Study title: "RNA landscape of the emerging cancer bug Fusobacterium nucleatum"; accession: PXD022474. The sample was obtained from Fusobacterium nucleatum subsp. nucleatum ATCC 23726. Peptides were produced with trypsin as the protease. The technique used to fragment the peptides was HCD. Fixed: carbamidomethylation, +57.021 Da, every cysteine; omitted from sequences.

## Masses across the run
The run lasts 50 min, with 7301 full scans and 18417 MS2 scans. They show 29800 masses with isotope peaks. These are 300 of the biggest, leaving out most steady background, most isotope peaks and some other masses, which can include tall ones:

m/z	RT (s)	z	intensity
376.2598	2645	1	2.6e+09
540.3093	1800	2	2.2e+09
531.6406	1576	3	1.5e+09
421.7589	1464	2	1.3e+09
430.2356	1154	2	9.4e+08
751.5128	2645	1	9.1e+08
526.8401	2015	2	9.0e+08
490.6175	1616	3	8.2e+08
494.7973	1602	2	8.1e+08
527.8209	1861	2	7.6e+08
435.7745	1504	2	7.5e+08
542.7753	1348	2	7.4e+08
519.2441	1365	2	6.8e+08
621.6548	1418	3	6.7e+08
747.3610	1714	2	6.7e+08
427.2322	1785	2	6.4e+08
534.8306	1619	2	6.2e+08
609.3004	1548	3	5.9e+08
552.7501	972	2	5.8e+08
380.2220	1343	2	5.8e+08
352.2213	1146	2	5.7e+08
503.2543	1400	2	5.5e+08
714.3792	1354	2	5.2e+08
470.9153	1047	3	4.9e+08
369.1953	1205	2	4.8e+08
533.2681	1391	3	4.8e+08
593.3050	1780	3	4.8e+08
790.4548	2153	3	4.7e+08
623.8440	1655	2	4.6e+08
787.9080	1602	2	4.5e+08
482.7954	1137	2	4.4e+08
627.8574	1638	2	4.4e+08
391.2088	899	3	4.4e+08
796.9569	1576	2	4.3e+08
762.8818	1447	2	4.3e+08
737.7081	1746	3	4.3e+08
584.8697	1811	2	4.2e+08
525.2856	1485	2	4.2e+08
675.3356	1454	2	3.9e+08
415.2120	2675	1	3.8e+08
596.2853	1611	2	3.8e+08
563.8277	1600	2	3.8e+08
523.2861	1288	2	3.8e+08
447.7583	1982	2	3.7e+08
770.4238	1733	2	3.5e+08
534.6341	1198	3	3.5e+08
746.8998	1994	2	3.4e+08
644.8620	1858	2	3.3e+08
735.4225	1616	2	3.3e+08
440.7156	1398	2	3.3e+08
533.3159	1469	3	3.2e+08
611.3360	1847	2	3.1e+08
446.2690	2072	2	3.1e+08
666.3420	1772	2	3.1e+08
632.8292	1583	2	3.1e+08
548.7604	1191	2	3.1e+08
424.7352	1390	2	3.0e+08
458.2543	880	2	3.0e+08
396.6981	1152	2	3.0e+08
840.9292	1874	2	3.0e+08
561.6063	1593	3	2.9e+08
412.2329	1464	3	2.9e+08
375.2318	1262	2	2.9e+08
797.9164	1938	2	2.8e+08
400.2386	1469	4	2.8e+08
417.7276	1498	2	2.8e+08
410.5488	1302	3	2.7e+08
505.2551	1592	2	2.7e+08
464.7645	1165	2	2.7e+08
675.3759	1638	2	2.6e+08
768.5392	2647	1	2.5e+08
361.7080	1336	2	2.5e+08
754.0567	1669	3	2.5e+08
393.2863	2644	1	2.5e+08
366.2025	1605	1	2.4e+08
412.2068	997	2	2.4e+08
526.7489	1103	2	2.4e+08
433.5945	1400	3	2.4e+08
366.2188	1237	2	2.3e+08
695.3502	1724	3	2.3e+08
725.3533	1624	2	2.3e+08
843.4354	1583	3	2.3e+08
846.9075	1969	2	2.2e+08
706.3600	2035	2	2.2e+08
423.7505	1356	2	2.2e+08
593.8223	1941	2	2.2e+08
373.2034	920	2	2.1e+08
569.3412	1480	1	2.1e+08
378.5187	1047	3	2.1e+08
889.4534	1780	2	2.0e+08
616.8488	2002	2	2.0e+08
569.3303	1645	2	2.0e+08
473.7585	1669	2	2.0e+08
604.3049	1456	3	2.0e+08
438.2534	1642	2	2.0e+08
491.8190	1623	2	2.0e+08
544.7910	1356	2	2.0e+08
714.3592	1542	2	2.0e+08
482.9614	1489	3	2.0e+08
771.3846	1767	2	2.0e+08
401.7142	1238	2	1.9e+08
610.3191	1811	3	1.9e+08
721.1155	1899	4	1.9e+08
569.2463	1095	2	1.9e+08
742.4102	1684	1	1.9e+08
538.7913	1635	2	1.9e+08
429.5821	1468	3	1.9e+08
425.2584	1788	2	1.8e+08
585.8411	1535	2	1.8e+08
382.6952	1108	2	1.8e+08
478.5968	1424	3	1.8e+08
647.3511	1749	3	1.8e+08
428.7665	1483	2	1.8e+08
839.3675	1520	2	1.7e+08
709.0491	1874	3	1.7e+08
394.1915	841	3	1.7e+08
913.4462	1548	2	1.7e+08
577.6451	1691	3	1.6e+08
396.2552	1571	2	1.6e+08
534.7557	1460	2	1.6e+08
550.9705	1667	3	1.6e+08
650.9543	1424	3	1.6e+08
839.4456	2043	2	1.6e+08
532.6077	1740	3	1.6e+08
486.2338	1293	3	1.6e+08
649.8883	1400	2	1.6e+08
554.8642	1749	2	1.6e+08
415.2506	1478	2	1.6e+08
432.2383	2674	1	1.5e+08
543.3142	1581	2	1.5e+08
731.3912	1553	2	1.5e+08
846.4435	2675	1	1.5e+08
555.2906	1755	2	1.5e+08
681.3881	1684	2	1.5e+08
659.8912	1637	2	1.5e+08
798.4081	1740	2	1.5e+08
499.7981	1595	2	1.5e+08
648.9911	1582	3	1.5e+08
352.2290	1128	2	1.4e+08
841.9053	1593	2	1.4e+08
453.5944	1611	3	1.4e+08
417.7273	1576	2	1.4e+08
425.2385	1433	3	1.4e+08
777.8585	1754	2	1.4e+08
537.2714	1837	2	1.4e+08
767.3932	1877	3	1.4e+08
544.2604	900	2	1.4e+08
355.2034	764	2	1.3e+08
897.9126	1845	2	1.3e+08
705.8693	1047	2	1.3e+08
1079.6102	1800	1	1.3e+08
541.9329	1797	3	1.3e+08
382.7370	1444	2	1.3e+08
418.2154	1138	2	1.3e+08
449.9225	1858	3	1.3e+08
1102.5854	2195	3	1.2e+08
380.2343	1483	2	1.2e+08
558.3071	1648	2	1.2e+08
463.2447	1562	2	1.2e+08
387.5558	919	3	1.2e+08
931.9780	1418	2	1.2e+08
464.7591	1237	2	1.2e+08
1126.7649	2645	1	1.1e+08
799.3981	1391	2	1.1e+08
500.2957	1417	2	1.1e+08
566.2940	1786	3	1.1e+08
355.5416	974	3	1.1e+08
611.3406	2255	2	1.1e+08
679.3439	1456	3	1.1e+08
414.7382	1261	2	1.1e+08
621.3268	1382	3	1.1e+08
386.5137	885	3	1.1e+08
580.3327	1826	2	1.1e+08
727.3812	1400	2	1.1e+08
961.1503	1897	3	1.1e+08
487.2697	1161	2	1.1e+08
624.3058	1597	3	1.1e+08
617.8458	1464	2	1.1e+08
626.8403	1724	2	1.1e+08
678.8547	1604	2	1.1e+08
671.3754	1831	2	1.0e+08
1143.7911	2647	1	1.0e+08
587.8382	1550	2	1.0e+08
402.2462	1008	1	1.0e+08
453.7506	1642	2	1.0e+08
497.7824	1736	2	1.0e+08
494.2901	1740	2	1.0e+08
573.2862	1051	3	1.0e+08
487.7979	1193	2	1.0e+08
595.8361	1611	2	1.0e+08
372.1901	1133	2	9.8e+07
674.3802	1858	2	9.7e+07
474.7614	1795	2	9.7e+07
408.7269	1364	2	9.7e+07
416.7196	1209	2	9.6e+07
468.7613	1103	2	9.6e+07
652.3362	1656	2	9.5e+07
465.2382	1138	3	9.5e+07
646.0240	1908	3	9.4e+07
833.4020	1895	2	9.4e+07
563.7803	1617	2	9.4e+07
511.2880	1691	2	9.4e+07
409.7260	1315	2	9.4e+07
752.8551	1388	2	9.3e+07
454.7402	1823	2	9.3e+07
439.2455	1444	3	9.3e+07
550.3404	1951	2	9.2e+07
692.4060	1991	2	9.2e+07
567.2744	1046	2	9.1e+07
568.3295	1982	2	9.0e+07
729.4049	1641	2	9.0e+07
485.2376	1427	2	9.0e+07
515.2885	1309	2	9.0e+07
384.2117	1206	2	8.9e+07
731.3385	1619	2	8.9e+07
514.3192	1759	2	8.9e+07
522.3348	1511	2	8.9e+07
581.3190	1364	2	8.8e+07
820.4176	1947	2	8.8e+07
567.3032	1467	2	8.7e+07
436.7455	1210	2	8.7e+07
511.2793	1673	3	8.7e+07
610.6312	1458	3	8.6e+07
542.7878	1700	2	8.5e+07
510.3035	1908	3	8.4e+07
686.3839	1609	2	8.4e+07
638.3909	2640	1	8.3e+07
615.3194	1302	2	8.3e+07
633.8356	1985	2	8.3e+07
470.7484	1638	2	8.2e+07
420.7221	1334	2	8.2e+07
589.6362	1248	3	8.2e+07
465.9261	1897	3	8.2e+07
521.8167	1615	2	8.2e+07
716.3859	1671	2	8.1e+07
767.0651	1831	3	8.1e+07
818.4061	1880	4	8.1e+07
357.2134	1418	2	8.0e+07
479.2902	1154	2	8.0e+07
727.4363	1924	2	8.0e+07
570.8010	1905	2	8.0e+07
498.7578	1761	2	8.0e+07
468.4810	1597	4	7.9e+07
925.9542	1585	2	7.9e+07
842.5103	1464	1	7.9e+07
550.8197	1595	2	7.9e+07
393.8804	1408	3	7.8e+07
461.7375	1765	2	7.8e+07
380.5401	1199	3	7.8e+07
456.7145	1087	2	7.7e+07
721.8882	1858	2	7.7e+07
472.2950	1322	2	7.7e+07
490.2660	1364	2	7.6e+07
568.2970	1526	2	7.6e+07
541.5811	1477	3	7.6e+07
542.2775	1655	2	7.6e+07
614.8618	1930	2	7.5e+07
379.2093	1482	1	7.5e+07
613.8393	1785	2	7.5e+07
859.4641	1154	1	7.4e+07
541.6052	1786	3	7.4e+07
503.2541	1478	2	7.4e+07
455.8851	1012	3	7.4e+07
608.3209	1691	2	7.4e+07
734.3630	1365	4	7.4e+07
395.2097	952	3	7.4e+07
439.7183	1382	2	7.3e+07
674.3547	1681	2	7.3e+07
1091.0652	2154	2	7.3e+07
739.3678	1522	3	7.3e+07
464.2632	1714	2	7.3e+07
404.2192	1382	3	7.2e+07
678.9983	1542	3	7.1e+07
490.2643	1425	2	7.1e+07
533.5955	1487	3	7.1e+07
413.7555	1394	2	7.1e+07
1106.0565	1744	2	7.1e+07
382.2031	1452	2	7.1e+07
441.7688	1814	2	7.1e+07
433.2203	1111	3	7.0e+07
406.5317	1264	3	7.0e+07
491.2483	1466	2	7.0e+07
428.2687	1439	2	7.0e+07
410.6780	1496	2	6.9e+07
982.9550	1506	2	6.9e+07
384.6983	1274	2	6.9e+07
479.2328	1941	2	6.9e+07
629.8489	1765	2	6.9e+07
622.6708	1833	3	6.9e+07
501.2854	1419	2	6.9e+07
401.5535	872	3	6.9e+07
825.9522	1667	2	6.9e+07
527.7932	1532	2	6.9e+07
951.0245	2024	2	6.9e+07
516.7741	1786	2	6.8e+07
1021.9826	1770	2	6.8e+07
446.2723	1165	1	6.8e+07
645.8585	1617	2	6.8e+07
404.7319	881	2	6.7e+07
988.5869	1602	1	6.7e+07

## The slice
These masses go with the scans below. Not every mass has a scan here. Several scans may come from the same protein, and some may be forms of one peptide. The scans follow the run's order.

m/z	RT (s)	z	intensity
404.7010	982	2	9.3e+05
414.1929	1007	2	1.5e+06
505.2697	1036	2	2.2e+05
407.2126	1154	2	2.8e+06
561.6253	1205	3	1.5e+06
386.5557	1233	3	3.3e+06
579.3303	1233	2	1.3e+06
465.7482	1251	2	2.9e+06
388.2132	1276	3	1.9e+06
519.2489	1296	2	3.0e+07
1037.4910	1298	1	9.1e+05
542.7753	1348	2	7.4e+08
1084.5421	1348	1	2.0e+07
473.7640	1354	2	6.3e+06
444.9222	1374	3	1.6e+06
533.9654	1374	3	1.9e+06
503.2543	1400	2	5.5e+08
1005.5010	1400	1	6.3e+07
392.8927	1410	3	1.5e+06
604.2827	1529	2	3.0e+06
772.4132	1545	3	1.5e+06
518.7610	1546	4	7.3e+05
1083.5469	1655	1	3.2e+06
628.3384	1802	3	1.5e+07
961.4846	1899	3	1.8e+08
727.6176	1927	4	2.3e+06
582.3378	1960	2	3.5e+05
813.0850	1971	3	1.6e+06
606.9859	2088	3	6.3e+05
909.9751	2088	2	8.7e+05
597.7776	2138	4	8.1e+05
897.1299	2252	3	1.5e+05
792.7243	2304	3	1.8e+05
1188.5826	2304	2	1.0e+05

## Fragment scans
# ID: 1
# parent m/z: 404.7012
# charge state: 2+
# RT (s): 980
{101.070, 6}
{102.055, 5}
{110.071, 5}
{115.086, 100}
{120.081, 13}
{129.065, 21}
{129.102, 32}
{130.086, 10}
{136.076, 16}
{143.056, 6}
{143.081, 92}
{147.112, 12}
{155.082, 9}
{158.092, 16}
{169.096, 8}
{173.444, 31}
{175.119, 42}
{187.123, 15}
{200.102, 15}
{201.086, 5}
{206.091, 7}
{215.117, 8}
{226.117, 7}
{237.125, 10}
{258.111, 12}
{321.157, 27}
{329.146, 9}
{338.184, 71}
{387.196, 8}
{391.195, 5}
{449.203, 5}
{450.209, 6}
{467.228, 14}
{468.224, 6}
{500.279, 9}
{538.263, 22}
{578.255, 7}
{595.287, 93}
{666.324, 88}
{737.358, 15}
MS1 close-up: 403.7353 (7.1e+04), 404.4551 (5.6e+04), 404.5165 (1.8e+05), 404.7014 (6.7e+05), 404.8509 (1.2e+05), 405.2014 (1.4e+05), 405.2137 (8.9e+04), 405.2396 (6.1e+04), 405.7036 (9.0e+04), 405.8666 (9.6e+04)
Matched peaks: 175.119 (y1 +R), 338.184 (y2 +Y), 467.228 (y3 +E), 538.263 (y4 +A), 595.287 (y5 +G), 666.324 (y6 +A), 737.358 (y7 +A), 143.081 (b2 +AA), 158.092 (y1-NH3), 321.157 (y2-NH3), 578.255 (y5-NH3), 115.086 (a2), 101.070 (AG-CO internal), 129.065 (AG internal), 200.102 (AAG internal), 201.086 (AE internal), 258.111 (GAE internal), 329.146 (AGAE internal), 102.055 (imm E), 136.076 (imm Y)
Best hit: AAAGAEYR
Probability correct: 99%

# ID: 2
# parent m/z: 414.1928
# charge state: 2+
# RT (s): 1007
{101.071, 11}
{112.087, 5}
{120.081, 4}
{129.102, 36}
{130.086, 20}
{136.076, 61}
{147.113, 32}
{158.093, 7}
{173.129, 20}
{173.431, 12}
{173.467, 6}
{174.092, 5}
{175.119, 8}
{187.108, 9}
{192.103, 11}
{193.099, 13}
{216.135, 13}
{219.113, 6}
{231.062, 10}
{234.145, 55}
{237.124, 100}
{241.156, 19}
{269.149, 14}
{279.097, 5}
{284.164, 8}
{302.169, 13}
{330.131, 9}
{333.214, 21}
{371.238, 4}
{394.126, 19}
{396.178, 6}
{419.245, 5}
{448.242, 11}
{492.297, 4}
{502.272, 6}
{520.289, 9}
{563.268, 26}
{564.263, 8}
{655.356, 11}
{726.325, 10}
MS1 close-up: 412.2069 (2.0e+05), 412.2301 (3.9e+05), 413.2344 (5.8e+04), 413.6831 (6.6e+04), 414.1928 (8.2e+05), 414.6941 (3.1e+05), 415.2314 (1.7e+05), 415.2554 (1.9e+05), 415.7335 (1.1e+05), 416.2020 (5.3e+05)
Matched peaks: 147.113 (y1 +K), 234.145 (y2 +S), 333.214 (y3 +V), 448.242 (y4 +D), 563.268 (y5 +D), 129.102 (y1-H2O), 130.086 (y1-NH3), 216.135 (y2-H2O), 237.124 (a2), 187.108 (VS internal), 231.062 (DD internal), 279.097 (YD internal), 330.131 (DDV internal), 394.126 (YDD internal), 136.076 (imm Y)
Best hit: TYDDVSK
Probability correct: 99%

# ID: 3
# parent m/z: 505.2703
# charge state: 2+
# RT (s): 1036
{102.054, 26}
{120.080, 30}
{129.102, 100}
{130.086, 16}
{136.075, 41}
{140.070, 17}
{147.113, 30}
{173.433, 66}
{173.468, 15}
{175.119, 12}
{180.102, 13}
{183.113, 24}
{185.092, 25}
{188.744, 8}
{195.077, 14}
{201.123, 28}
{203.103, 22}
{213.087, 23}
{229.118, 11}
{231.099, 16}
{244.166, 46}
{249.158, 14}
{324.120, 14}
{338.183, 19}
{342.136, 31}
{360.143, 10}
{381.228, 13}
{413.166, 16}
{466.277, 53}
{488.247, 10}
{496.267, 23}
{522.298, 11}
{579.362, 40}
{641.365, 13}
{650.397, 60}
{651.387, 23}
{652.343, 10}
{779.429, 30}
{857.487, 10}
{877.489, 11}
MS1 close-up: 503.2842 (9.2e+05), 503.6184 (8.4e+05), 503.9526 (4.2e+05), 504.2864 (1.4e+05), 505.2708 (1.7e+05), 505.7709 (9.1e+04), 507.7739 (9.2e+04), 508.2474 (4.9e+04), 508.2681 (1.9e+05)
Matched peaks: 147.113 (y1 +K), 466.277 (y3 +YR), 579.362 (y4 +I), 650.397 (y5 +A), 779.429 (y6 +E), 231.099 (b2 +ET), 360.143 (b3 +E), 129.102 (y1-H2O), 130.086 (y1-NH3), 213.087 (b2-H2O), 342.136 (b3-H2O), 413.166 (b4-H2O), 102.054 (a1), 203.103 (a2), 496.267 (prec-H2O^2), 136.075 (imm Y)
Best hit: ETEAIYRK
Probability correct: 99%

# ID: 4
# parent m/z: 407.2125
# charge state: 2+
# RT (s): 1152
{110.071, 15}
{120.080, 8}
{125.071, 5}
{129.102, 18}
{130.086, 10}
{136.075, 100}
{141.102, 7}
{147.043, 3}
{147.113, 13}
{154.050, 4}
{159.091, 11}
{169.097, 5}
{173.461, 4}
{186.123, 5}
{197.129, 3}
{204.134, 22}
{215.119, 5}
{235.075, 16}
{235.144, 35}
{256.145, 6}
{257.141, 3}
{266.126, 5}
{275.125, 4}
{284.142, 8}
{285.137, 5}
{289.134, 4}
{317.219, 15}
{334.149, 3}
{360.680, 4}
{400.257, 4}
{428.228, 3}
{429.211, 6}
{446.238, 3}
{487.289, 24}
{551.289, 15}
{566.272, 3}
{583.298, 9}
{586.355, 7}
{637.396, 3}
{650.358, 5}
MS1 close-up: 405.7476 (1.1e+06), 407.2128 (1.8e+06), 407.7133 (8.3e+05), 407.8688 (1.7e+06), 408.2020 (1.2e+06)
Matched peaks: 147.113 (y1 +K), 204.134 (y2 +G), 317.219 (y3 +I), 551.289 (y5 +SM[Oxidation]), 650.358 (y6 +V), 129.102 (y1-H2O), 130.086 (y1-NH3), 186.123 (y2-H2O), 400.257 (y4-CH4SO), 487.289 (y5-CH4SO), 586.355 (y6-CH4SO), 235.144 (a2), 235.075 (SM[Oxidation] internal), 136.075 (imm Y)
Best hit: YVSM[Oxidation]IGK
Probability correct: 99%

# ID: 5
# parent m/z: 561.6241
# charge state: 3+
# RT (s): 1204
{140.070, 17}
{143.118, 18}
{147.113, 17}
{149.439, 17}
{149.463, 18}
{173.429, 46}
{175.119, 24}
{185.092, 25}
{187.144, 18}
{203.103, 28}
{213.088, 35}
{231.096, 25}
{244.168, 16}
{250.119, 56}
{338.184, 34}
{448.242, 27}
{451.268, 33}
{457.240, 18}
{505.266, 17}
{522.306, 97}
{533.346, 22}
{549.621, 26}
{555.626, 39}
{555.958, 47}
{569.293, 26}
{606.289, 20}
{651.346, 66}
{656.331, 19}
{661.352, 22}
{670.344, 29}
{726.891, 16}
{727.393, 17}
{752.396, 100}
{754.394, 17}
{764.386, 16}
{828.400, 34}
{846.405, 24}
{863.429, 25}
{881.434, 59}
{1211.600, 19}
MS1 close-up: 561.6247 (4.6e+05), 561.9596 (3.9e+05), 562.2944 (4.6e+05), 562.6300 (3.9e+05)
Matched peaks: 175.119 (y1 +R), 338.184 (y2 +Y), 451.268 (y3 +I), 522.306 (y4 +A), 651.346 (y5 +E), 752.396 (y6 +T), 881.434 (y7 +E), 505.266 (y8^2 +K), 1211.600 (y10 +DS), 606.289 (y10^2), 670.344 (y11^2 +K), 726.891 (y12^2 +L), 231.096 (b2 +ET), 863.429 (y7-H2O), 661.352 (y11-H2O^2), 213.088 (b2-H2O), 569.293 (b5-H2O), 656.331 (b6-H2O), 457.240 (b8-H2O^2), 203.103 (a2), 555.626 (prec-H2O^3), 555.958 (prec-NH3^3), 727.393 (y12^2 iso1)
Best hit: ETLKDSKETEAIYR
Probability correct: 99%

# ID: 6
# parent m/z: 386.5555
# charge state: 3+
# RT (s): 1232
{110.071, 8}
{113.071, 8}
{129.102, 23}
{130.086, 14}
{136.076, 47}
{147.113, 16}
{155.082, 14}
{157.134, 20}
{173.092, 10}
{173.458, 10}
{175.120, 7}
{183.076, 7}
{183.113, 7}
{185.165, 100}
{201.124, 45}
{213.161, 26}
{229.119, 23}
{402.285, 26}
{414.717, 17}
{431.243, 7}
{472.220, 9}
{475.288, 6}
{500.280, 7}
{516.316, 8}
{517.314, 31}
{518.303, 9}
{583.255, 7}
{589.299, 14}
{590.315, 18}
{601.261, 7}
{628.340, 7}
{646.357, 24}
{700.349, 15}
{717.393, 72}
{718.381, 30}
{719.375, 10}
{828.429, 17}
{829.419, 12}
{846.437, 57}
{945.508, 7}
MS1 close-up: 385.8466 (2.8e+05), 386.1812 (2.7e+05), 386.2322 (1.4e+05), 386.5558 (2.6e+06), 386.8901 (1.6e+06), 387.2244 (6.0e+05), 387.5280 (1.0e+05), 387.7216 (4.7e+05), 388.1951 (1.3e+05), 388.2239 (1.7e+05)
Matched peaks: 147.113 (y1 +K), 402.285 (y3 +RV), 517.314 (y4 +D), 646.357 (y5 +E), 717.393 (y6 +A), 846.437 (y7 +E), 945.508 (y8 +V), 213.161 (b2 +VL), 129.102 (y1-H2O), 130.086 (y1-NH3), 500.280 (y4-NH3), 628.340 (y5-H2O), 828.429 (y7-H2O), 829.419 (y7-NH3), 414.717 (y7-H2O^2), 185.165 (a2), 201.124 (VE-CO internal), 229.119 (VE internal), 472.220 (AEDR internal)
Best hit: VLVEAEDRVK
Probability correct: 99%

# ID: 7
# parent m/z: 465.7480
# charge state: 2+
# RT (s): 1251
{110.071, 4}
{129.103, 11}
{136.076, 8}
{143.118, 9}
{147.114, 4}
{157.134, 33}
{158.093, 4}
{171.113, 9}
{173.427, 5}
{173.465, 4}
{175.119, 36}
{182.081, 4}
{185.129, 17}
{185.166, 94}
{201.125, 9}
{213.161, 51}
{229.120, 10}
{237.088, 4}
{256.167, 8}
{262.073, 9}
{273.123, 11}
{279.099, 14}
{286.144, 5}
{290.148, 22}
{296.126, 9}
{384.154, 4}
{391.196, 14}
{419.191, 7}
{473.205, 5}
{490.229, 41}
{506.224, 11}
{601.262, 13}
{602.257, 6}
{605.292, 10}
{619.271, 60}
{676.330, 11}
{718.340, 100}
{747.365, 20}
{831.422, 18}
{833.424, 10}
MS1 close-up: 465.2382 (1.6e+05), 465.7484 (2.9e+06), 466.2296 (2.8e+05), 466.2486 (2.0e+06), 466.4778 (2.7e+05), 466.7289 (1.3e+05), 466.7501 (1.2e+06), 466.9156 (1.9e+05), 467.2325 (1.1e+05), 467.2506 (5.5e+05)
Relative to scan 6, this peptide measures about 227.16 Da lighter. The peaks in common include scan 6's b2. Shifted by that mass: scan 6's y3 to 175.119 (y1 here), y4 to 290.148 (y2 here), y5 to 419.191 (y3 here), y6 to 490.229 (y4 here), y7 to 619.271 (y5 here).
Matched peaks: 175.119 (y1 +R), 290.148 (y2 +D), 419.191 (y3 +E), 490.229 (y4 +A), 619.271 (y5 +E), 718.340 (y6 +V), 831.422 (y7 +L), 213.161 (b2 +VL), 158.093 (y1-NH3), 273.123 (y2-NH3), 473.205 (y4-NH3), 601.262 (y5-H2O), 185.166 (a2), 201.125 (VE-CO internal), 229.120 (VE internal)
Best hit: VLVEAEDR
Probability correct: 99%

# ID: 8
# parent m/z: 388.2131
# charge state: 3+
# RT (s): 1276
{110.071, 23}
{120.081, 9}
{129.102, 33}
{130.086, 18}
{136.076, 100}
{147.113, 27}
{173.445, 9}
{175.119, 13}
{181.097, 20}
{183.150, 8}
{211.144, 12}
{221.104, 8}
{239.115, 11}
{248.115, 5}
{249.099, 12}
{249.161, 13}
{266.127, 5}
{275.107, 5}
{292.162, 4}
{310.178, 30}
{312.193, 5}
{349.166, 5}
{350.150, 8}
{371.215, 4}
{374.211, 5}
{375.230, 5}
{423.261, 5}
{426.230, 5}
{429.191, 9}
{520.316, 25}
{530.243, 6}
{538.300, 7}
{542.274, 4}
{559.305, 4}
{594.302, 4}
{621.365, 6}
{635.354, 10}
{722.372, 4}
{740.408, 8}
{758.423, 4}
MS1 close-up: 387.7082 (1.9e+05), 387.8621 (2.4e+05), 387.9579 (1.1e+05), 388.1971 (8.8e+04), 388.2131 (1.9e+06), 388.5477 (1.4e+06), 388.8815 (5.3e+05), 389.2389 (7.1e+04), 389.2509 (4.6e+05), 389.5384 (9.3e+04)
Matched peaks: 147.113 (y1 +K), 310.178 (y2 +Y), 423.261 (y3 +L), 520.316 (y4 +P), 621.365 (y5 +T), 758.423 (y6 +H), 542.274 (b4), 129.102 (y1-H2O), 130.086 (y1-NH3), 740.408 (y6-H2O), 722.372 (b6-H2O), 249.161 (a2), 183.150 (PL-CO internal), 211.144 (PL internal), 221.104 (HT-H2O internal), 239.115 (HT internal), 266.127 (QH internal), 312.193 (TPL internal), 374.211 (PLY internal), 429.191 (YQH internal), 110.071 (imm H), 136.076 (imm Y)
Best hit: LYQHTPLYK
Probability correct: 50%
Alternatives: IYQHTPLYK, 50%
The sequence fits with Ile and with Leu.

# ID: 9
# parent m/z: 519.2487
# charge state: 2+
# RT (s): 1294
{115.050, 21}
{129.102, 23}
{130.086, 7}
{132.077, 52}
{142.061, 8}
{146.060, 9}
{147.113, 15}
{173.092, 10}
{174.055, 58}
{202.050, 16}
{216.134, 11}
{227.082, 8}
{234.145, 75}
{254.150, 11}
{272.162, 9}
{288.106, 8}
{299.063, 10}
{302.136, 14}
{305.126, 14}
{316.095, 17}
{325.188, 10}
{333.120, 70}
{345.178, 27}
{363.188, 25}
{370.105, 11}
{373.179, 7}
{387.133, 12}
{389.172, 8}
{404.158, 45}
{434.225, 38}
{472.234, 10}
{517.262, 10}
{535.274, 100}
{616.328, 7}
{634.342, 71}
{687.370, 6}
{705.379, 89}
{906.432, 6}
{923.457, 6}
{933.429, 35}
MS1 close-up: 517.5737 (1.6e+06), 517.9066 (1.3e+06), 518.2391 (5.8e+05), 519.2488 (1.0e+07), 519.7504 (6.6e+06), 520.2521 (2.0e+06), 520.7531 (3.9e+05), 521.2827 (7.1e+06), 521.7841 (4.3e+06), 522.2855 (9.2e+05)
Matched peaks: 147.113 (y1 +K), 234.145 (y2 +S), 363.188 (y3 +E), 434.225 (y4 +A), 535.274 (y5 +T), 634.342 (y6 +V), 705.379 (y7 +A), 923.457 (y8 +W[Dioxidation]), 333.120 (b2 +NW[Dioxidation]), 404.158 (b3 +A), 129.102 (y1-H2O), 130.086 (y1-NH3), 216.134 (y2-H2O), 345.178 (y3-H2O), 517.262 (y5-H2O), 616.328 (y6-H2O), 687.370 (y7-H2O), 316.095 (b2-NH3), 387.133 (b3-NH3), 305.126 (a2), 173.092 (TA internal), 254.150 (AVT-H2O internal), 272.162 (AVT internal), 302.136 (TAE internal)
Best hit: NW[Dioxidation]AVTAESK
Probability correct: 90%

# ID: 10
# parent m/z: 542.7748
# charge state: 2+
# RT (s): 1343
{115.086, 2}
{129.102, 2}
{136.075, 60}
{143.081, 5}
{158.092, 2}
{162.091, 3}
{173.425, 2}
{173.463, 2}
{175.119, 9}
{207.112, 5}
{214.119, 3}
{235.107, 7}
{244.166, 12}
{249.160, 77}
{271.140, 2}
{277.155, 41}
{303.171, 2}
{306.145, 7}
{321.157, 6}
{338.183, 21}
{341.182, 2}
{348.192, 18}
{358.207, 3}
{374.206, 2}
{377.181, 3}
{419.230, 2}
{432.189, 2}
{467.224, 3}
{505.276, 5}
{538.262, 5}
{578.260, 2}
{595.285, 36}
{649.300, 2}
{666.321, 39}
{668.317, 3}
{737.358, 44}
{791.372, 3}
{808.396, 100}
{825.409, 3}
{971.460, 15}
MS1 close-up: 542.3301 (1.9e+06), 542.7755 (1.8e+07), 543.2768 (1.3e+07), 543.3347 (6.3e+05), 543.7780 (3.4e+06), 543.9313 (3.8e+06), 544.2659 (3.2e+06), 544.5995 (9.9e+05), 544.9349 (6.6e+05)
Against scan 1, this peptide measures about 276.15 Da heavier. The peaks in common include scan 1's y1, y2, y3, y4, y5, y6 and y7. Moved by the same mass: scan 1's b2 to 419.230 (b4 here).
Matched peaks: 175.119 (y1 +R), 338.183 (y2 +Y), 467.224 (y3 +E), 538.262 (y4 +A), 595.285 (y5 +G), 666.321 (y6 +A), 737.358 (y7 +A), 808.396 (y8 +A), 971.460 (y9 +Y), 277.155 (b2 +LY), 348.192 (b3 +A), 419.230 (b4 +A), 158.092 (y1-NH3), 321.157 (y2-NH3), 578.260 (y5-NH3), 649.300 (y6-NH3), 791.372 (y8-NH3), 249.160 (a2), 115.086 (AA-CO internal), 143.081 (AA internal), 207.112 (YA-CO internal), 214.119 (AAA internal), 235.107 (YA internal), 271.140 (AAAG internal), 306.145 (YAA internal), 377.181 (YAAA internal), 136.075 (imm Y)
Best hit: LYAAAGAEYR
Probability correct: 99%

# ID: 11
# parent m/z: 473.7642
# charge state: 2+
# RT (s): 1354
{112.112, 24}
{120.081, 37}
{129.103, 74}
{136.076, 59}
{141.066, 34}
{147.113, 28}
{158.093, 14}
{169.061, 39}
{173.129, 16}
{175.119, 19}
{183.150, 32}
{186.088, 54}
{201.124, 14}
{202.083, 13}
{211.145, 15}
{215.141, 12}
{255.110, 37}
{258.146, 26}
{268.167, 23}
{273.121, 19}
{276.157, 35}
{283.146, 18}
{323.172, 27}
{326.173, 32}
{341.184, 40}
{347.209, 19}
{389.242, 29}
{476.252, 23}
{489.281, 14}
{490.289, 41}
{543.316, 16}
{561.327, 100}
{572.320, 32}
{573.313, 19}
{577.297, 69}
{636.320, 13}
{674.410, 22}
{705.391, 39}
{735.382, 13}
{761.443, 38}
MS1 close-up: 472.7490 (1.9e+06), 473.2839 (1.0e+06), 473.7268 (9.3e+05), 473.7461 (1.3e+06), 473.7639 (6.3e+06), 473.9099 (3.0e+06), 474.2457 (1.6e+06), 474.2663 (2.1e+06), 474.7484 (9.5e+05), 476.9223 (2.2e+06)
Matched peaks: 147.113 (y1 +K), 276.157 (y2 +E), 389.242 (y3 +L), 490.289 (y4 +T), 561.327 (y5 +A), 674.410 (y6 +I), 761.443 (y7 +S), 186.088 (b2 +AN), 273.121 (b3 +S), 129.103 (y1-H2O), 258.146 (y2-H2O), 543.316 (y5-H2O), 169.061 (b2-NH3), 255.110 (b3-H2O), 158.093 (a2), 173.129 (SI-CO internal), 201.124 (SI internal), 202.083 (NS internal), 215.141 (TL internal)
Best hit: ANSIATLEK
Probability correct: 99%

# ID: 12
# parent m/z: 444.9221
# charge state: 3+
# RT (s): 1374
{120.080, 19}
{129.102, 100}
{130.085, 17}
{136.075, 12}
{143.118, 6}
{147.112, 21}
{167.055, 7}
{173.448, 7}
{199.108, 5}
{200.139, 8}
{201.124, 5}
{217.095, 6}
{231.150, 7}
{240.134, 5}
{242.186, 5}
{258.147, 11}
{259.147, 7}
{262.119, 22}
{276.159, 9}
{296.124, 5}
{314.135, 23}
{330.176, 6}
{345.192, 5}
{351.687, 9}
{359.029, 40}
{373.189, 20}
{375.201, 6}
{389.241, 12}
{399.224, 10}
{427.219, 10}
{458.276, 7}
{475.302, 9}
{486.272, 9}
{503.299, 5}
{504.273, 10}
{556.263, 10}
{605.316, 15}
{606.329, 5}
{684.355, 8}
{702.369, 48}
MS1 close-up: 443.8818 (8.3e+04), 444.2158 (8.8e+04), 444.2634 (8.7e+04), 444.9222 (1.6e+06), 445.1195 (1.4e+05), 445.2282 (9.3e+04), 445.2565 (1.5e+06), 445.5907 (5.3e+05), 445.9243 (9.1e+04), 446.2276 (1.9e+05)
Matched peaks: 147.112 (y1 +K), 276.159 (y2 +E), 389.241 (y3 +L), 504.273 (y4 +D), 605.316 (y5 +T), 702.369 (y6 +P), 351.687 (y6^2), 503.299 (b4), 129.102 (y1-H2O), 130.085 (y1-NH3), 258.147 (y2-H2O), 684.355 (y6-H2O), 259.147 (b2-NH3), 373.189 (b3-NH3), 486.272 (b4-NH3), 475.302 (a4), 296.124 (PTD-H2O internal), 314.135 (PTD internal), 375.201 (FNL internal), 427.219 (PTDL internal), 556.263 (PTDLE internal), 120.080 (imm F)
Best hit: KFNLKPTDLEK
Probability correct: 99%

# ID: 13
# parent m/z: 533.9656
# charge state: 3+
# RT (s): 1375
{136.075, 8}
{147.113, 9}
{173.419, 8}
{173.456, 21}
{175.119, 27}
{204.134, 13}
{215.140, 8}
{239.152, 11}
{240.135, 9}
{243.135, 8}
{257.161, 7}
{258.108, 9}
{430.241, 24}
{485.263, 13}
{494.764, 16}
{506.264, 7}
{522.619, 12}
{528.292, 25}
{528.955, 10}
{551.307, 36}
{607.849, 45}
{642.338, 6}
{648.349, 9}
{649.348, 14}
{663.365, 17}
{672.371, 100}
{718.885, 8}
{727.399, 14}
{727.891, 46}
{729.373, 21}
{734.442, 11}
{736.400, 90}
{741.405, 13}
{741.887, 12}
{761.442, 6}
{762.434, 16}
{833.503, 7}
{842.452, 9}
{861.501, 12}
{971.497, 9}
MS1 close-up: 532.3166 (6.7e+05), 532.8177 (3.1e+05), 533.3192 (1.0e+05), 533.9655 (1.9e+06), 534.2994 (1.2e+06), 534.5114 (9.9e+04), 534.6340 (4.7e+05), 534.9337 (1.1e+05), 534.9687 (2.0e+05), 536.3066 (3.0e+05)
Matched peaks: 175.119 (y1 +R), 430.241 (y7^2), 494.764 (y8^2 +E), 551.307 (y9^2 +L), 607.849 (y10^2 +I), 672.371 (y11^2 +E), 736.400 (y12^2 +Q), 257.161 (b2 +KQ), 528.292 (b9^2), 642.338 (y5-NH3), 729.373 (y6-NH3), 842.452 (y7-NH3), 971.497 (y8-NH3), 663.365 (y11-H2O^2), 727.399 (y12-H2O^2), 727.891 (y12-NH3^2), 239.152 (b2-H2O), 240.135 (b2-NH3), 215.140 (EI-CO internal), 243.135 (EI internal), 258.108 (QE internal), 485.263 (EILE internal)
Best hit: KQEILEISNVRDR
Probability correct: 99%

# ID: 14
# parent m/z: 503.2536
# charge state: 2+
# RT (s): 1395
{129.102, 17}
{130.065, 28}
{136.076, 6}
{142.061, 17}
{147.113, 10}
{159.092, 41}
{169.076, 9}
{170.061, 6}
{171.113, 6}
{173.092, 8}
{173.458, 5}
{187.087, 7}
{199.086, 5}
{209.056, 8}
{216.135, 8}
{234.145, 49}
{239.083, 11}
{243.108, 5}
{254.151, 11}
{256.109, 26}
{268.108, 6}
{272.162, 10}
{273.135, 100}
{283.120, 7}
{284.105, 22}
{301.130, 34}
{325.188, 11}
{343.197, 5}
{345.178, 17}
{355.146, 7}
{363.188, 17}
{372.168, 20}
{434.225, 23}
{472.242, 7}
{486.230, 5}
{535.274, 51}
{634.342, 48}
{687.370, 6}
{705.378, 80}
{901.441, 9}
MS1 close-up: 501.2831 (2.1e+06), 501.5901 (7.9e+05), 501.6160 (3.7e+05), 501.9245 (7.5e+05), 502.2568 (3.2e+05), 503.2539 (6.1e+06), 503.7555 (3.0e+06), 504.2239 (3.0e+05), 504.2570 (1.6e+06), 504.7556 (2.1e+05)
Against scan 9, this peptide measures about 31.99 Da lighter. The peaks in common include that scan's y1, y2, y3, y4, y5, y6 and y7. Shifted by that mass: scan 9's b2 to 301.130, b3 to 372.168.
Matched peaks: 147.113 (y1 +K), 234.145 (y2 +S), 363.188 (y3 +E), 434.225 (y4 +A), 535.274 (y5 +T), 634.342 (y6 +V), 705.378 (y7 +A), 301.130 (b2 +NW), 372.168 (b3 +A), 129.102 (y1-H2O), 216.135 (y2-H2O), 345.178 (y3-H2O), 687.370 (y7-H2O), 283.120 (b2-H2O), 284.105 (b2-NH3), 273.135 (a2), 171.113 (AV internal), 173.092 (TA internal), 254.151 (AVT-H2O internal), 272.162 (AVT internal), 343.197 (AVTA internal), 159.092 (imm W)
Best hit: NWAVTAESK
Probability correct: 99%

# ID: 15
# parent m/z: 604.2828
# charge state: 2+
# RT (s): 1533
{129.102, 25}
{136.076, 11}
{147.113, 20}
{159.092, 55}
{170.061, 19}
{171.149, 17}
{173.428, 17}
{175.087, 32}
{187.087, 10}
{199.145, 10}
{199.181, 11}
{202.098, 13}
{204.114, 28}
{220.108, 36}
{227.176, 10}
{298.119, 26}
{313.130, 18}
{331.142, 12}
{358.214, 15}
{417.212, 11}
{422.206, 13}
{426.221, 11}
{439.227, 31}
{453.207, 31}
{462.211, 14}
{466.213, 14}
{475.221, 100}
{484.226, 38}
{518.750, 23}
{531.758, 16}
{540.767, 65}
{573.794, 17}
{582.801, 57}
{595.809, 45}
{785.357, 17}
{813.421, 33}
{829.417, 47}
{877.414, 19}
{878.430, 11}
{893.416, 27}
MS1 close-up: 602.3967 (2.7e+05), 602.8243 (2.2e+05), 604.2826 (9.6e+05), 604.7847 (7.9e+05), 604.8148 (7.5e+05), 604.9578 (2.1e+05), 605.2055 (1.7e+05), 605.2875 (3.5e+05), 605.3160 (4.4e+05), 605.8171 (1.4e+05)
Matched peaks: 147.113 (y1 +K), 422.206 (y4 +AGM[Oxidation]), 893.416 (y8), 129.102 (y1-H2O), 829.417 (y8-CH4SO), 298.119 (b2-NH3), 159.092 (imm W)
Best hit: WQPTAW[Oxidation]AGM[Oxidation]K
Probability correct: 30%
Alternatives: WQP[Oxidation]TAWAGM[Oxidation]K, 5%
The peaks do not settle the modification site.

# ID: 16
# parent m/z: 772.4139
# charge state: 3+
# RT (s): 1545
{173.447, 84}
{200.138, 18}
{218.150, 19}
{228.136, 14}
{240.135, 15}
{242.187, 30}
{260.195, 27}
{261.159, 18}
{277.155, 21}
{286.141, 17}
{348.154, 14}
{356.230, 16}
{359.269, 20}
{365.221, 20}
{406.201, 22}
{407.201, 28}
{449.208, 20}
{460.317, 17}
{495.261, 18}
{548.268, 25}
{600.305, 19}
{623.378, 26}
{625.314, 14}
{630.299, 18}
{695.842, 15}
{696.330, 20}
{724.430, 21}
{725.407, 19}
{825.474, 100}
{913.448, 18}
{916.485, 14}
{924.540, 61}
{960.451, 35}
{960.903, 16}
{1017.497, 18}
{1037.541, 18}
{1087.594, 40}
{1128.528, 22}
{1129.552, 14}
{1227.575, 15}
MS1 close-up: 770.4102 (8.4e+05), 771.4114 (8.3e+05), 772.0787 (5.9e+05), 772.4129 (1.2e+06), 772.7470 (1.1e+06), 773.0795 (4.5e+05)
Matched peaks: 260.195 (y2 +IK), 359.269 (y3 +V), 460.317 (y4 +T), 623.378 (y5 +Y), 724.430 (y6 +T), 825.474 (y7 +T), 924.540 (y8 +V), 1087.594 (y9 +Y), 242.187 (b2 +IK), 356.230 (b3 +N), 695.842 (b11^2), 600.305 (y10-NH3^2)
Best hit: IKNIEKEENEYVTTYTVIK at M+1
Probability correct: 99%

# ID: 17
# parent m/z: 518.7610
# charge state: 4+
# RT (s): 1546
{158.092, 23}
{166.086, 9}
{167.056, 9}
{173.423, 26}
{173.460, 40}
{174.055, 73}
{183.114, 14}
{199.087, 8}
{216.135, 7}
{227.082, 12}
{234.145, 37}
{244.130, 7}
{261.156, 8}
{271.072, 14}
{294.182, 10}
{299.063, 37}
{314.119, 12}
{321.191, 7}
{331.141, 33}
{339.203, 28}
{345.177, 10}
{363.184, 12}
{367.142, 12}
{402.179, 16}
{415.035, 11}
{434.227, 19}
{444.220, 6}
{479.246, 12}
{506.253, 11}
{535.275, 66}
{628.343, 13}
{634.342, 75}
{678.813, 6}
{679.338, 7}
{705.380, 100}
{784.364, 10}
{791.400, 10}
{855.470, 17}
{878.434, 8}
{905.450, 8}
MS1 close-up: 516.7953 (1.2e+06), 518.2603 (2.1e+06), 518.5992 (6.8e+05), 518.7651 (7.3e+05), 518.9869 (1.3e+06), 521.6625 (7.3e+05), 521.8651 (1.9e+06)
Matched peaks: 234.145 (y2 +SK), 363.184 (y3 +E), 434.227 (y4 +A), 535.275 (y5 +T), 634.342 (y6 +V), 705.380 (y7 +A), 791.400 (y14^2), 216.135 (y2-H2O), 345.177 (y3-H2O)
Best hit: LYAAAGAEYRNWAVTAESK at M+1
Probability correct: 85%

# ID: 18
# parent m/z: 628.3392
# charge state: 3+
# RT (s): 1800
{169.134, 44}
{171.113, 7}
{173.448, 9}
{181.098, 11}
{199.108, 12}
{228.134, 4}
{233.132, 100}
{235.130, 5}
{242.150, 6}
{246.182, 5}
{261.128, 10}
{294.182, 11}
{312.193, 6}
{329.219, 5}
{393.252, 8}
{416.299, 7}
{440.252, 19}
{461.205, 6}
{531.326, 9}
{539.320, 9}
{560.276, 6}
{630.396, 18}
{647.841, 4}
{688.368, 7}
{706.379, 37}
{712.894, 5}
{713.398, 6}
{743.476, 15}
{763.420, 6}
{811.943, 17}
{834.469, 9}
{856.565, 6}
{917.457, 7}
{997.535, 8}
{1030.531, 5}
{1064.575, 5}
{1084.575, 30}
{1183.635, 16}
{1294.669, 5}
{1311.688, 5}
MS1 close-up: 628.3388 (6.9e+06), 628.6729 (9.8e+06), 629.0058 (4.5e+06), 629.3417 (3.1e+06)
Matched peaks: 246.182 (y2 +VK), 393.252 (y3 +F), 706.379 (y6 +PTD), 834.469 (y7 +K), 997.535 (y8 +Y), 1084.575 (y9 +S), 1183.635 (y10 +V), 1311.688 (y11 +Q), 712.894 (y12^2 +L), 763.420 (y13^2 +T), 811.943 (y14^2 +P), 261.128 (b2 +M[Oxidation]L), 688.368 (b12^2), 1294.669 (y11-NH3), 647.841 (y11-NH3^2), 294.182 (b3-CH4SO), 233.132 (a2), 171.113 (PT-CO internal), 181.098 (PT-H2O internal), 199.108 (PT internal), 228.134 (QV internal), 242.150 (LQ internal), 312.193 (LPT internal), 440.252 (PTLQ internal), 461.205 (PTDF internal), 539.320 (PTLQV internal), 560.276 (PTDFV internal), 713.398 (y12^2 iso1)
Best hit: M[Oxidation]LPTLQVSYKPTDFVK
Probability correct: 99%

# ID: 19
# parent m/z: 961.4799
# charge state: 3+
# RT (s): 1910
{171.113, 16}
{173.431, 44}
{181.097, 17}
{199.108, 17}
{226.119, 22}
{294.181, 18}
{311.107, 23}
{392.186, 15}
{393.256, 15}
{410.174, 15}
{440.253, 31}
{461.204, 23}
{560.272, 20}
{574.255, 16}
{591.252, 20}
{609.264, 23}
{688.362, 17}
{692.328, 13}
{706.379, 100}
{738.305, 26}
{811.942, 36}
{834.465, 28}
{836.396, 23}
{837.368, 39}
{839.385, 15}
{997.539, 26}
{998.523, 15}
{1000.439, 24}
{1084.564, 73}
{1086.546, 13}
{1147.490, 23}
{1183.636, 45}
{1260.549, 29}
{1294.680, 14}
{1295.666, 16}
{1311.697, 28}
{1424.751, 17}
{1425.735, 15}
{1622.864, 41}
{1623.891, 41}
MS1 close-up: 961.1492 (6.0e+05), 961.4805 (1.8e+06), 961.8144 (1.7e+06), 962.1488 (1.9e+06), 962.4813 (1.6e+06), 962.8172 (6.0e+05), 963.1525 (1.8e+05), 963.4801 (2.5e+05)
Compared with scan 18, this peptide measures about 999.42 Da heavier. Shared peaks include that scan's y3, y6, y7, y8, y9, y10, y11 and y14^2. Moved by the same mass: that scan's b2 to 1260.549 (b10 here).
Matched peaks: 393.256 (y3 +FVK), 706.379 (y6 +PTD), 834.465 (y7 +K), 997.539 (y8 +Y), 1084.564 (y9 +S), 1183.636 (y10 +V), 1311.697 (y11 +Q), 1424.751 (y12 +L), 1622.864 (y14 +PT), 811.942 (y14^2), 609.264 (b5), 738.305 (b6 +E), 837.368 (b7 +V), 1000.439 (b8 +Y), 1260.549 (b10 +M[Oxidation]L), 688.362 (y6-H2O), 1294.680 (y11-NH3), 591.252 (b5-H2O), 410.174 (b7-H2O^2), 171.113 (PT-CO internal), 181.097 (PT-H2O internal), 199.108 (PT internal), 311.107 (YM[Oxidation] internal), 392.186 (YEV internal), 440.253 (PTLQ internal), 461.204 (PTDF internal), 560.272 (PTDFV internal)
Best hit: DSN[Deamidated]KYEVYM[Oxidation]LPTLQVSYKPTDFVK
Probability correct: 95%

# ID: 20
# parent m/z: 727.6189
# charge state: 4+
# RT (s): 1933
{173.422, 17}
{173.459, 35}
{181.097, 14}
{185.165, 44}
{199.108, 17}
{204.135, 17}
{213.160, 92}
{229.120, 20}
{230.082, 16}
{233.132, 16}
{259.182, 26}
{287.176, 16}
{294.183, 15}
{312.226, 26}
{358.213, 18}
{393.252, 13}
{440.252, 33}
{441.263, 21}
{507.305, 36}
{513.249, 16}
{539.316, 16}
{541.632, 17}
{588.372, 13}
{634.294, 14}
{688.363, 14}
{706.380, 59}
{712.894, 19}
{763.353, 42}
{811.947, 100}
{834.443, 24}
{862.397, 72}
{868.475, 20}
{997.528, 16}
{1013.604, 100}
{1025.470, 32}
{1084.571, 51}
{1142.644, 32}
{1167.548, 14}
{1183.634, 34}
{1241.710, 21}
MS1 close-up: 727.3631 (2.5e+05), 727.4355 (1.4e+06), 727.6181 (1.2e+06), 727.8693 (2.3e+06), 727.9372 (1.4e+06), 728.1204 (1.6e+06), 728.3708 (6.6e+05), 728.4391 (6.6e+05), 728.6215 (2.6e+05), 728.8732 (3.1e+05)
Matched peaks: 393.252 (y3 +FVK), 706.380 (y6 +PTD), 997.528 (y8 +YK), 1084.571 (y9 +S), 1183.634 (y10 +V), 712.894 (y12^2 +LQ), 811.947 (y14^2 +PT), 541.632 (y14^3), 868.475 (y15^2 +L), 634.294 (b5), 862.397 (b7 +EV), 1025.470 (b8 +Y), 688.363 (y6-H2O), 440.252 (PTLQ internal)
Best hit: [Delta:H(2)C(2)]-DSNKYEVYM[Oxidation]LPTLQVSYKPTDFVK
Probability correct: 35%

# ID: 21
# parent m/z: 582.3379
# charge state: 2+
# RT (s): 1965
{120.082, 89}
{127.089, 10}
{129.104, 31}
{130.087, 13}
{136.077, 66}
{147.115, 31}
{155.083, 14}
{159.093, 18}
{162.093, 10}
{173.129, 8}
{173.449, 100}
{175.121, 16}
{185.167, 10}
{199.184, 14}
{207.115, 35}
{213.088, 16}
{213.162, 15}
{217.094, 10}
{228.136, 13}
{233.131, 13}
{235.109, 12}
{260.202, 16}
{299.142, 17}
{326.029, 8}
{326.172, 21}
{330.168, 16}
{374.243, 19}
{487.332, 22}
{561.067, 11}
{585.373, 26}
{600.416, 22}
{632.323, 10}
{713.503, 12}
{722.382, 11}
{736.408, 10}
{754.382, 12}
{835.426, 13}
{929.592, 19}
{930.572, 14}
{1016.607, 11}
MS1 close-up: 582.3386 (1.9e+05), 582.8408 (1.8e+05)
Matched peaks: 147.115 (y1 +K), 260.202 (y2 +L), 374.243 (y3 +N), 487.332 (y4 +L), 600.416 (y5 +I), 713.503 (y6 +L), 929.592 (y8 +SE), 1016.607 (y9 +S), 235.109 (b2 +FS), 129.104 (y1-H2O), 130.087 (y1-NH3), 207.115 (a2), 120.082 (imm F)
Best hit: FSSELILNLK
Probability correct: 99%

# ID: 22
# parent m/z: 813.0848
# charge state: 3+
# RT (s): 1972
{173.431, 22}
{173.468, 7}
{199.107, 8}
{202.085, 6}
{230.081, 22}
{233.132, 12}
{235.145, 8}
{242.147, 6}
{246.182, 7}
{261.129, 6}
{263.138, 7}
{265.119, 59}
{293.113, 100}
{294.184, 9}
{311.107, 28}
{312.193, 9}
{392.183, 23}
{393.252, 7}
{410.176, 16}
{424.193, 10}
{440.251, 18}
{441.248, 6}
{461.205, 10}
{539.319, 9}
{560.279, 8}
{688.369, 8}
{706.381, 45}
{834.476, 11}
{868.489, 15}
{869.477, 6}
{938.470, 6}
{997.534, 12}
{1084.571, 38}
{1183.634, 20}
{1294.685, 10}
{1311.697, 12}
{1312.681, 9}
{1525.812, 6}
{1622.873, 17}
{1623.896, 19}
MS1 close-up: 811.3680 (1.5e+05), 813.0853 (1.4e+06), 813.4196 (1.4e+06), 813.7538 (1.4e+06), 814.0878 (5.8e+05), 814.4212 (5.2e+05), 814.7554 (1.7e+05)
Compared with scan 18, this peptide measures about 554.24 Da heavier. The peaks in common include that scan's y2, y3, y6, y7, y8, y9, y10 and y11.
Matched peaks: 246.182 (y2 +VK), 393.252 (y3 +F), 706.381 (y6 +PTD), 834.476 (y7 +K), 997.534 (y8 +Y), 1084.571 (y9 +S), 1183.634 (y10 +V), 1311.697 (y11 +Q), 1525.812 (y13 +TL), 1622.873 (y14 +P), 868.489 (y15^2 +L), 293.113 (b2 +YE), 392.183 (b3 +V), 688.369 (y6-H2O), 1294.685 (y11-NH3), 265.119 (a2), 199.107 (PT internal), 233.132 (M[Oxidation]L-CO internal), 235.145 (VY-CO internal), 261.129 (M[Oxidation]L internal), 263.138 (VY internal), 294.184 (LPT-H2O internal), 311.107 (YM[Oxidation] internal), 312.193 (LPT internal), 410.176 (VYM[Oxidation] internal), 424.193 (YM[Oxidation]L internal), 440.251 (PTLQ internal), 461.205 (PTDF internal), 539.319 (PTLQV internal)
Best hit: YEVYM[Oxidation]LPTLQVSYKPTDFVK
Probability correct: 99%

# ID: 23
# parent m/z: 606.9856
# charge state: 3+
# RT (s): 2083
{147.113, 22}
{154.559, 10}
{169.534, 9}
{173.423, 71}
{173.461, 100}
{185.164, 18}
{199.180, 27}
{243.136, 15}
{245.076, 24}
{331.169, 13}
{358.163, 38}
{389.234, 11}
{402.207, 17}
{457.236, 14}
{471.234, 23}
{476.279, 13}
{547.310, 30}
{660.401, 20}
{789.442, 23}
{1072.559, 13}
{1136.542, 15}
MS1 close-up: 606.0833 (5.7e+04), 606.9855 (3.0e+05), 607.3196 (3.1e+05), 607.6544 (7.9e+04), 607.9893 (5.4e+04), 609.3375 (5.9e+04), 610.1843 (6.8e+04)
Matched peaks: 147.113 (y1 +K), 389.234 (y3 +LE), 476.279 (y4 +S), 547.310 (y5 +A), 660.401 (y6 +I), 789.442 (y7 +E), 1136.542 (y10 +AEM[Oxidation]), 1072.559 (y10-CH4SO), 199.180 (a2), 358.163 (LDE internal)
Best hit: ILDEIVAEM[Oxidation]EIASLEK
Probability correct: 90%

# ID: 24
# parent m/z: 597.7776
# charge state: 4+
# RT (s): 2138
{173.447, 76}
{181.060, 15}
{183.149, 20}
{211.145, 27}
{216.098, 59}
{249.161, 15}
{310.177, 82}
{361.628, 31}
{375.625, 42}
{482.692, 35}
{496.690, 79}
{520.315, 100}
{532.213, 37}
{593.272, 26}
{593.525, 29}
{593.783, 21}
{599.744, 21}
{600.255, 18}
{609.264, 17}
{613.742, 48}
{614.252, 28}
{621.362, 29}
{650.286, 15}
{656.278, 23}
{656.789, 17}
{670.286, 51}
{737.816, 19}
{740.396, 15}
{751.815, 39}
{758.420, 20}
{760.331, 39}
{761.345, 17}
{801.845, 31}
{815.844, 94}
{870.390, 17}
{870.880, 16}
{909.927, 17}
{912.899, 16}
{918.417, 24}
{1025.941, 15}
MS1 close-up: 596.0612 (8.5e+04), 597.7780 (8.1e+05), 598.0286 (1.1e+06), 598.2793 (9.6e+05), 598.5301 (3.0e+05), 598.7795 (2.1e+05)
Matched peaks: 310.177 (y2 +YK), 520.315 (y4 +PL), 621.362 (y5 +T), 758.420 (y6 +H), 216.098 (b2 +SQ), 593.272 (prec-H2O^4), 593.525 (prec-NH3^4)
Best hit: SQFYGEIEAYLYQHTPLYK + a potassium ion in place of a proton (+37.956 Da) (site open)
Probability correct: 40%

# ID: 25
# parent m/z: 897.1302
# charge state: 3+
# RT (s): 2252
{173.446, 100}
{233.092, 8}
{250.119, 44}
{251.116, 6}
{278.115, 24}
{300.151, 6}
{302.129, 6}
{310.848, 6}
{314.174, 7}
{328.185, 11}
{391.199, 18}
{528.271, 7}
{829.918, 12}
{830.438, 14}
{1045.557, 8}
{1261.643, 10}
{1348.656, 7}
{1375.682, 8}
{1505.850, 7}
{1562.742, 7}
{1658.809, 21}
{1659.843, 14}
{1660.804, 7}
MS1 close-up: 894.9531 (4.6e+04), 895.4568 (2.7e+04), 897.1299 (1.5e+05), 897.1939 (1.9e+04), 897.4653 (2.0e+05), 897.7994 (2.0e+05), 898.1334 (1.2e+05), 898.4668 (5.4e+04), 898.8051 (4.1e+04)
Matched peaks: 1045.557 (y9), 1261.643 (y11 +SE), 1375.682 (y12 +N), 1658.809 (y14 +PW), 829.918 (y14^2), 278.115 (b2 +NY), 391.199 (b3 +I), 250.119 (a2), 300.151 (EAV internal), 328.185 (VLD internal)
Best hit: NYIEAVLDLPWNSETNDVLDLKK
Probability correct: 60%

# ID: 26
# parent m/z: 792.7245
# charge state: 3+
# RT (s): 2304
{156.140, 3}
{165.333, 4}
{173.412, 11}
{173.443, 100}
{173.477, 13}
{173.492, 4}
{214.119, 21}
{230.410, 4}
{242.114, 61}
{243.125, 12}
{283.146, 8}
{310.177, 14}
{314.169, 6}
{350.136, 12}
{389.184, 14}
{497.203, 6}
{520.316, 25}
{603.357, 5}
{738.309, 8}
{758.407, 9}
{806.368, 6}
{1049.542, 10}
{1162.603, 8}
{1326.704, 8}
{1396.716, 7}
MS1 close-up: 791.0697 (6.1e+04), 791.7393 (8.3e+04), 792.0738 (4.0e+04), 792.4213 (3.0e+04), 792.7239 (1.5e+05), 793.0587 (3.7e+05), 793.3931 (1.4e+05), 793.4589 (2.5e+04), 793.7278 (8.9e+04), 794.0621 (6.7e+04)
Matched peaks: 310.177 (y2 +YK), 520.316 (y4 +PL), 758.407 (y6 +HT), 1049.542 (y8 +YQ), 1162.603 (y9 +L), 1396.716 (y11 +AY), 242.114 (b2 +[Delta:H(2)C(2)]-SQ), 389.184 (b3 +F), 738.309 (b6 +YGE), 603.357 (y5-H2O), 214.119 (a2), 314.169 (IEA internal), 350.136 (YGE internal), 497.203 (FYGE internal)
Best hit: [Delta:H(2)C(2)]-SQFYGEIEAYLYQHTPLYK
Probability correct: 85%

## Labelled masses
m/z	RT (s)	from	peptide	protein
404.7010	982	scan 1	AAAGAEYR	Major outer membrane protein (D5RCR8)
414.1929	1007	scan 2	TYDDVSK	lon
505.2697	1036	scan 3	ETEAIYRK	lon
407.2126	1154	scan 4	YVSM[Oxidation]IGK	lon
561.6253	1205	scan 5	ETLKDSKETEAIYR	lon
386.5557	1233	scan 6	VLVEAEDRVK	lon
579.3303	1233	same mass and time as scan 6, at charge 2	VLVEAEDRVK	lon
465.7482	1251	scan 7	VLVEAEDR	lon
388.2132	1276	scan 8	LYQHTPLYK (I or L uncertain)	Major outer membrane protein (D5RCR8)
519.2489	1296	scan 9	NW[Dioxidation]AVTAESK	Major outer membrane protein (D5RCR8)
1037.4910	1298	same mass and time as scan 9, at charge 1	NW[Dioxidation]AVTAESK	Major outer membrane protein (D5RCR8)
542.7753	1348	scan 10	LYAAAGAEYR	Major outer membrane protein (D5RCR8)
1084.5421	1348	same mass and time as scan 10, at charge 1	LYAAAGAEYR	Major outer membrane protein (D5RCR8)
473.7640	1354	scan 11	ANSIATLEK	lon
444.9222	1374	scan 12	KFNLKPTDLEK	lon
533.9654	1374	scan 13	KQEILEISNVRDR	lon
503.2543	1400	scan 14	NWAVTAESK	Major outer membrane protein (D5RCR8)
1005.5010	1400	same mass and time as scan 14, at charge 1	NWAVTAESK	Major outer membrane protein (D5RCR8)
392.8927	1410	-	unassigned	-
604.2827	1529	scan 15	WQPTAW[Oxidation]AGM[Oxidation]K (only a guess)	Major outer membrane protein (D5RCR8), if the peptide is right
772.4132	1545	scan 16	IKNIEKEENEYVTTYTVIK at M+1	lon
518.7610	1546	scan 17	LYAAAGAEYRNWAVTAESK at M+1	Major outer membrane protein (D5RCR8)
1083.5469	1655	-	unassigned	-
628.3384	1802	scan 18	M[Oxidation]LPTLQVSYKPTDFVK	Major outer membrane protein (D5RCR8)
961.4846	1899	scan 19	DSN[Deamidated]KYEVYM[Oxidation]LPTLQVSYKPTDFVK	Major outer membrane protein (D5RCR8)
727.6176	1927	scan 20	[Delta:H(2)C(2)]-DSNKYEVYM[Oxidation]LPTLQVSYKPTDFVK (only a guess)	Major outer membrane protein (D5RCR8), if the peptide is right
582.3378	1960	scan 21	FSSELILNLK	lon
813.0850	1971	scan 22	YEVYM[Oxidation]LPTLQVSYKPTDFVK	Major outer membrane protein (D5RCR8)
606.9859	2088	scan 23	ILDEIVAEM[Oxidation]EIASLEK	lon
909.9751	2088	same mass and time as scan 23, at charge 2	ILDEIVAEM[Oxidation]EIASLEK	lon
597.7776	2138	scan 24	SQFYGEIEAYLYQHTPLYK with a potassium ion in place of a proton (+37.956 Da); the site is not settled (only a guess)	Major outer membrane protein (D5RCR8), if the peptide is right
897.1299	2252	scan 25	NYIEAVLDLPWNSETNDVLDLKK (uncertain)	a variant or close relative of lon, if the peptide is right
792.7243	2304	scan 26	[Delta:H(2)C(2)]-SQFYGEIEAYLYQHTPLYK	Major outer membrane protein (D5RCR8)
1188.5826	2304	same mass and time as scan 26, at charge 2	[Delta:H(2)C(2)]-SQFYGEIEAYLYQHTPLYK	Major outer membrane protein (D5RCR8)

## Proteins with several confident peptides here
- Scans 1, 8, 9, 10, 14, 17, 18, 19, 22 and 26: 9 peptides of Major outer membrane protein (HMPREF0397_1003, D5RCR8). These scans cover residues 261-279 and 308-350 of its 368 residues. Scans 15, 20 and 24 may belong here too.
- Scans 2, 3, 4, 5, 6, 7, 11, 12, 13, 16, 21 and 23: 12 peptides of Lon protease (lon, Q8RHK0). These scans cover residues 27-35, 84-127, 135-151, 174-186, 190-205, 560-570 and 757-763 of its 768 residues. Scan 25 may belong here too.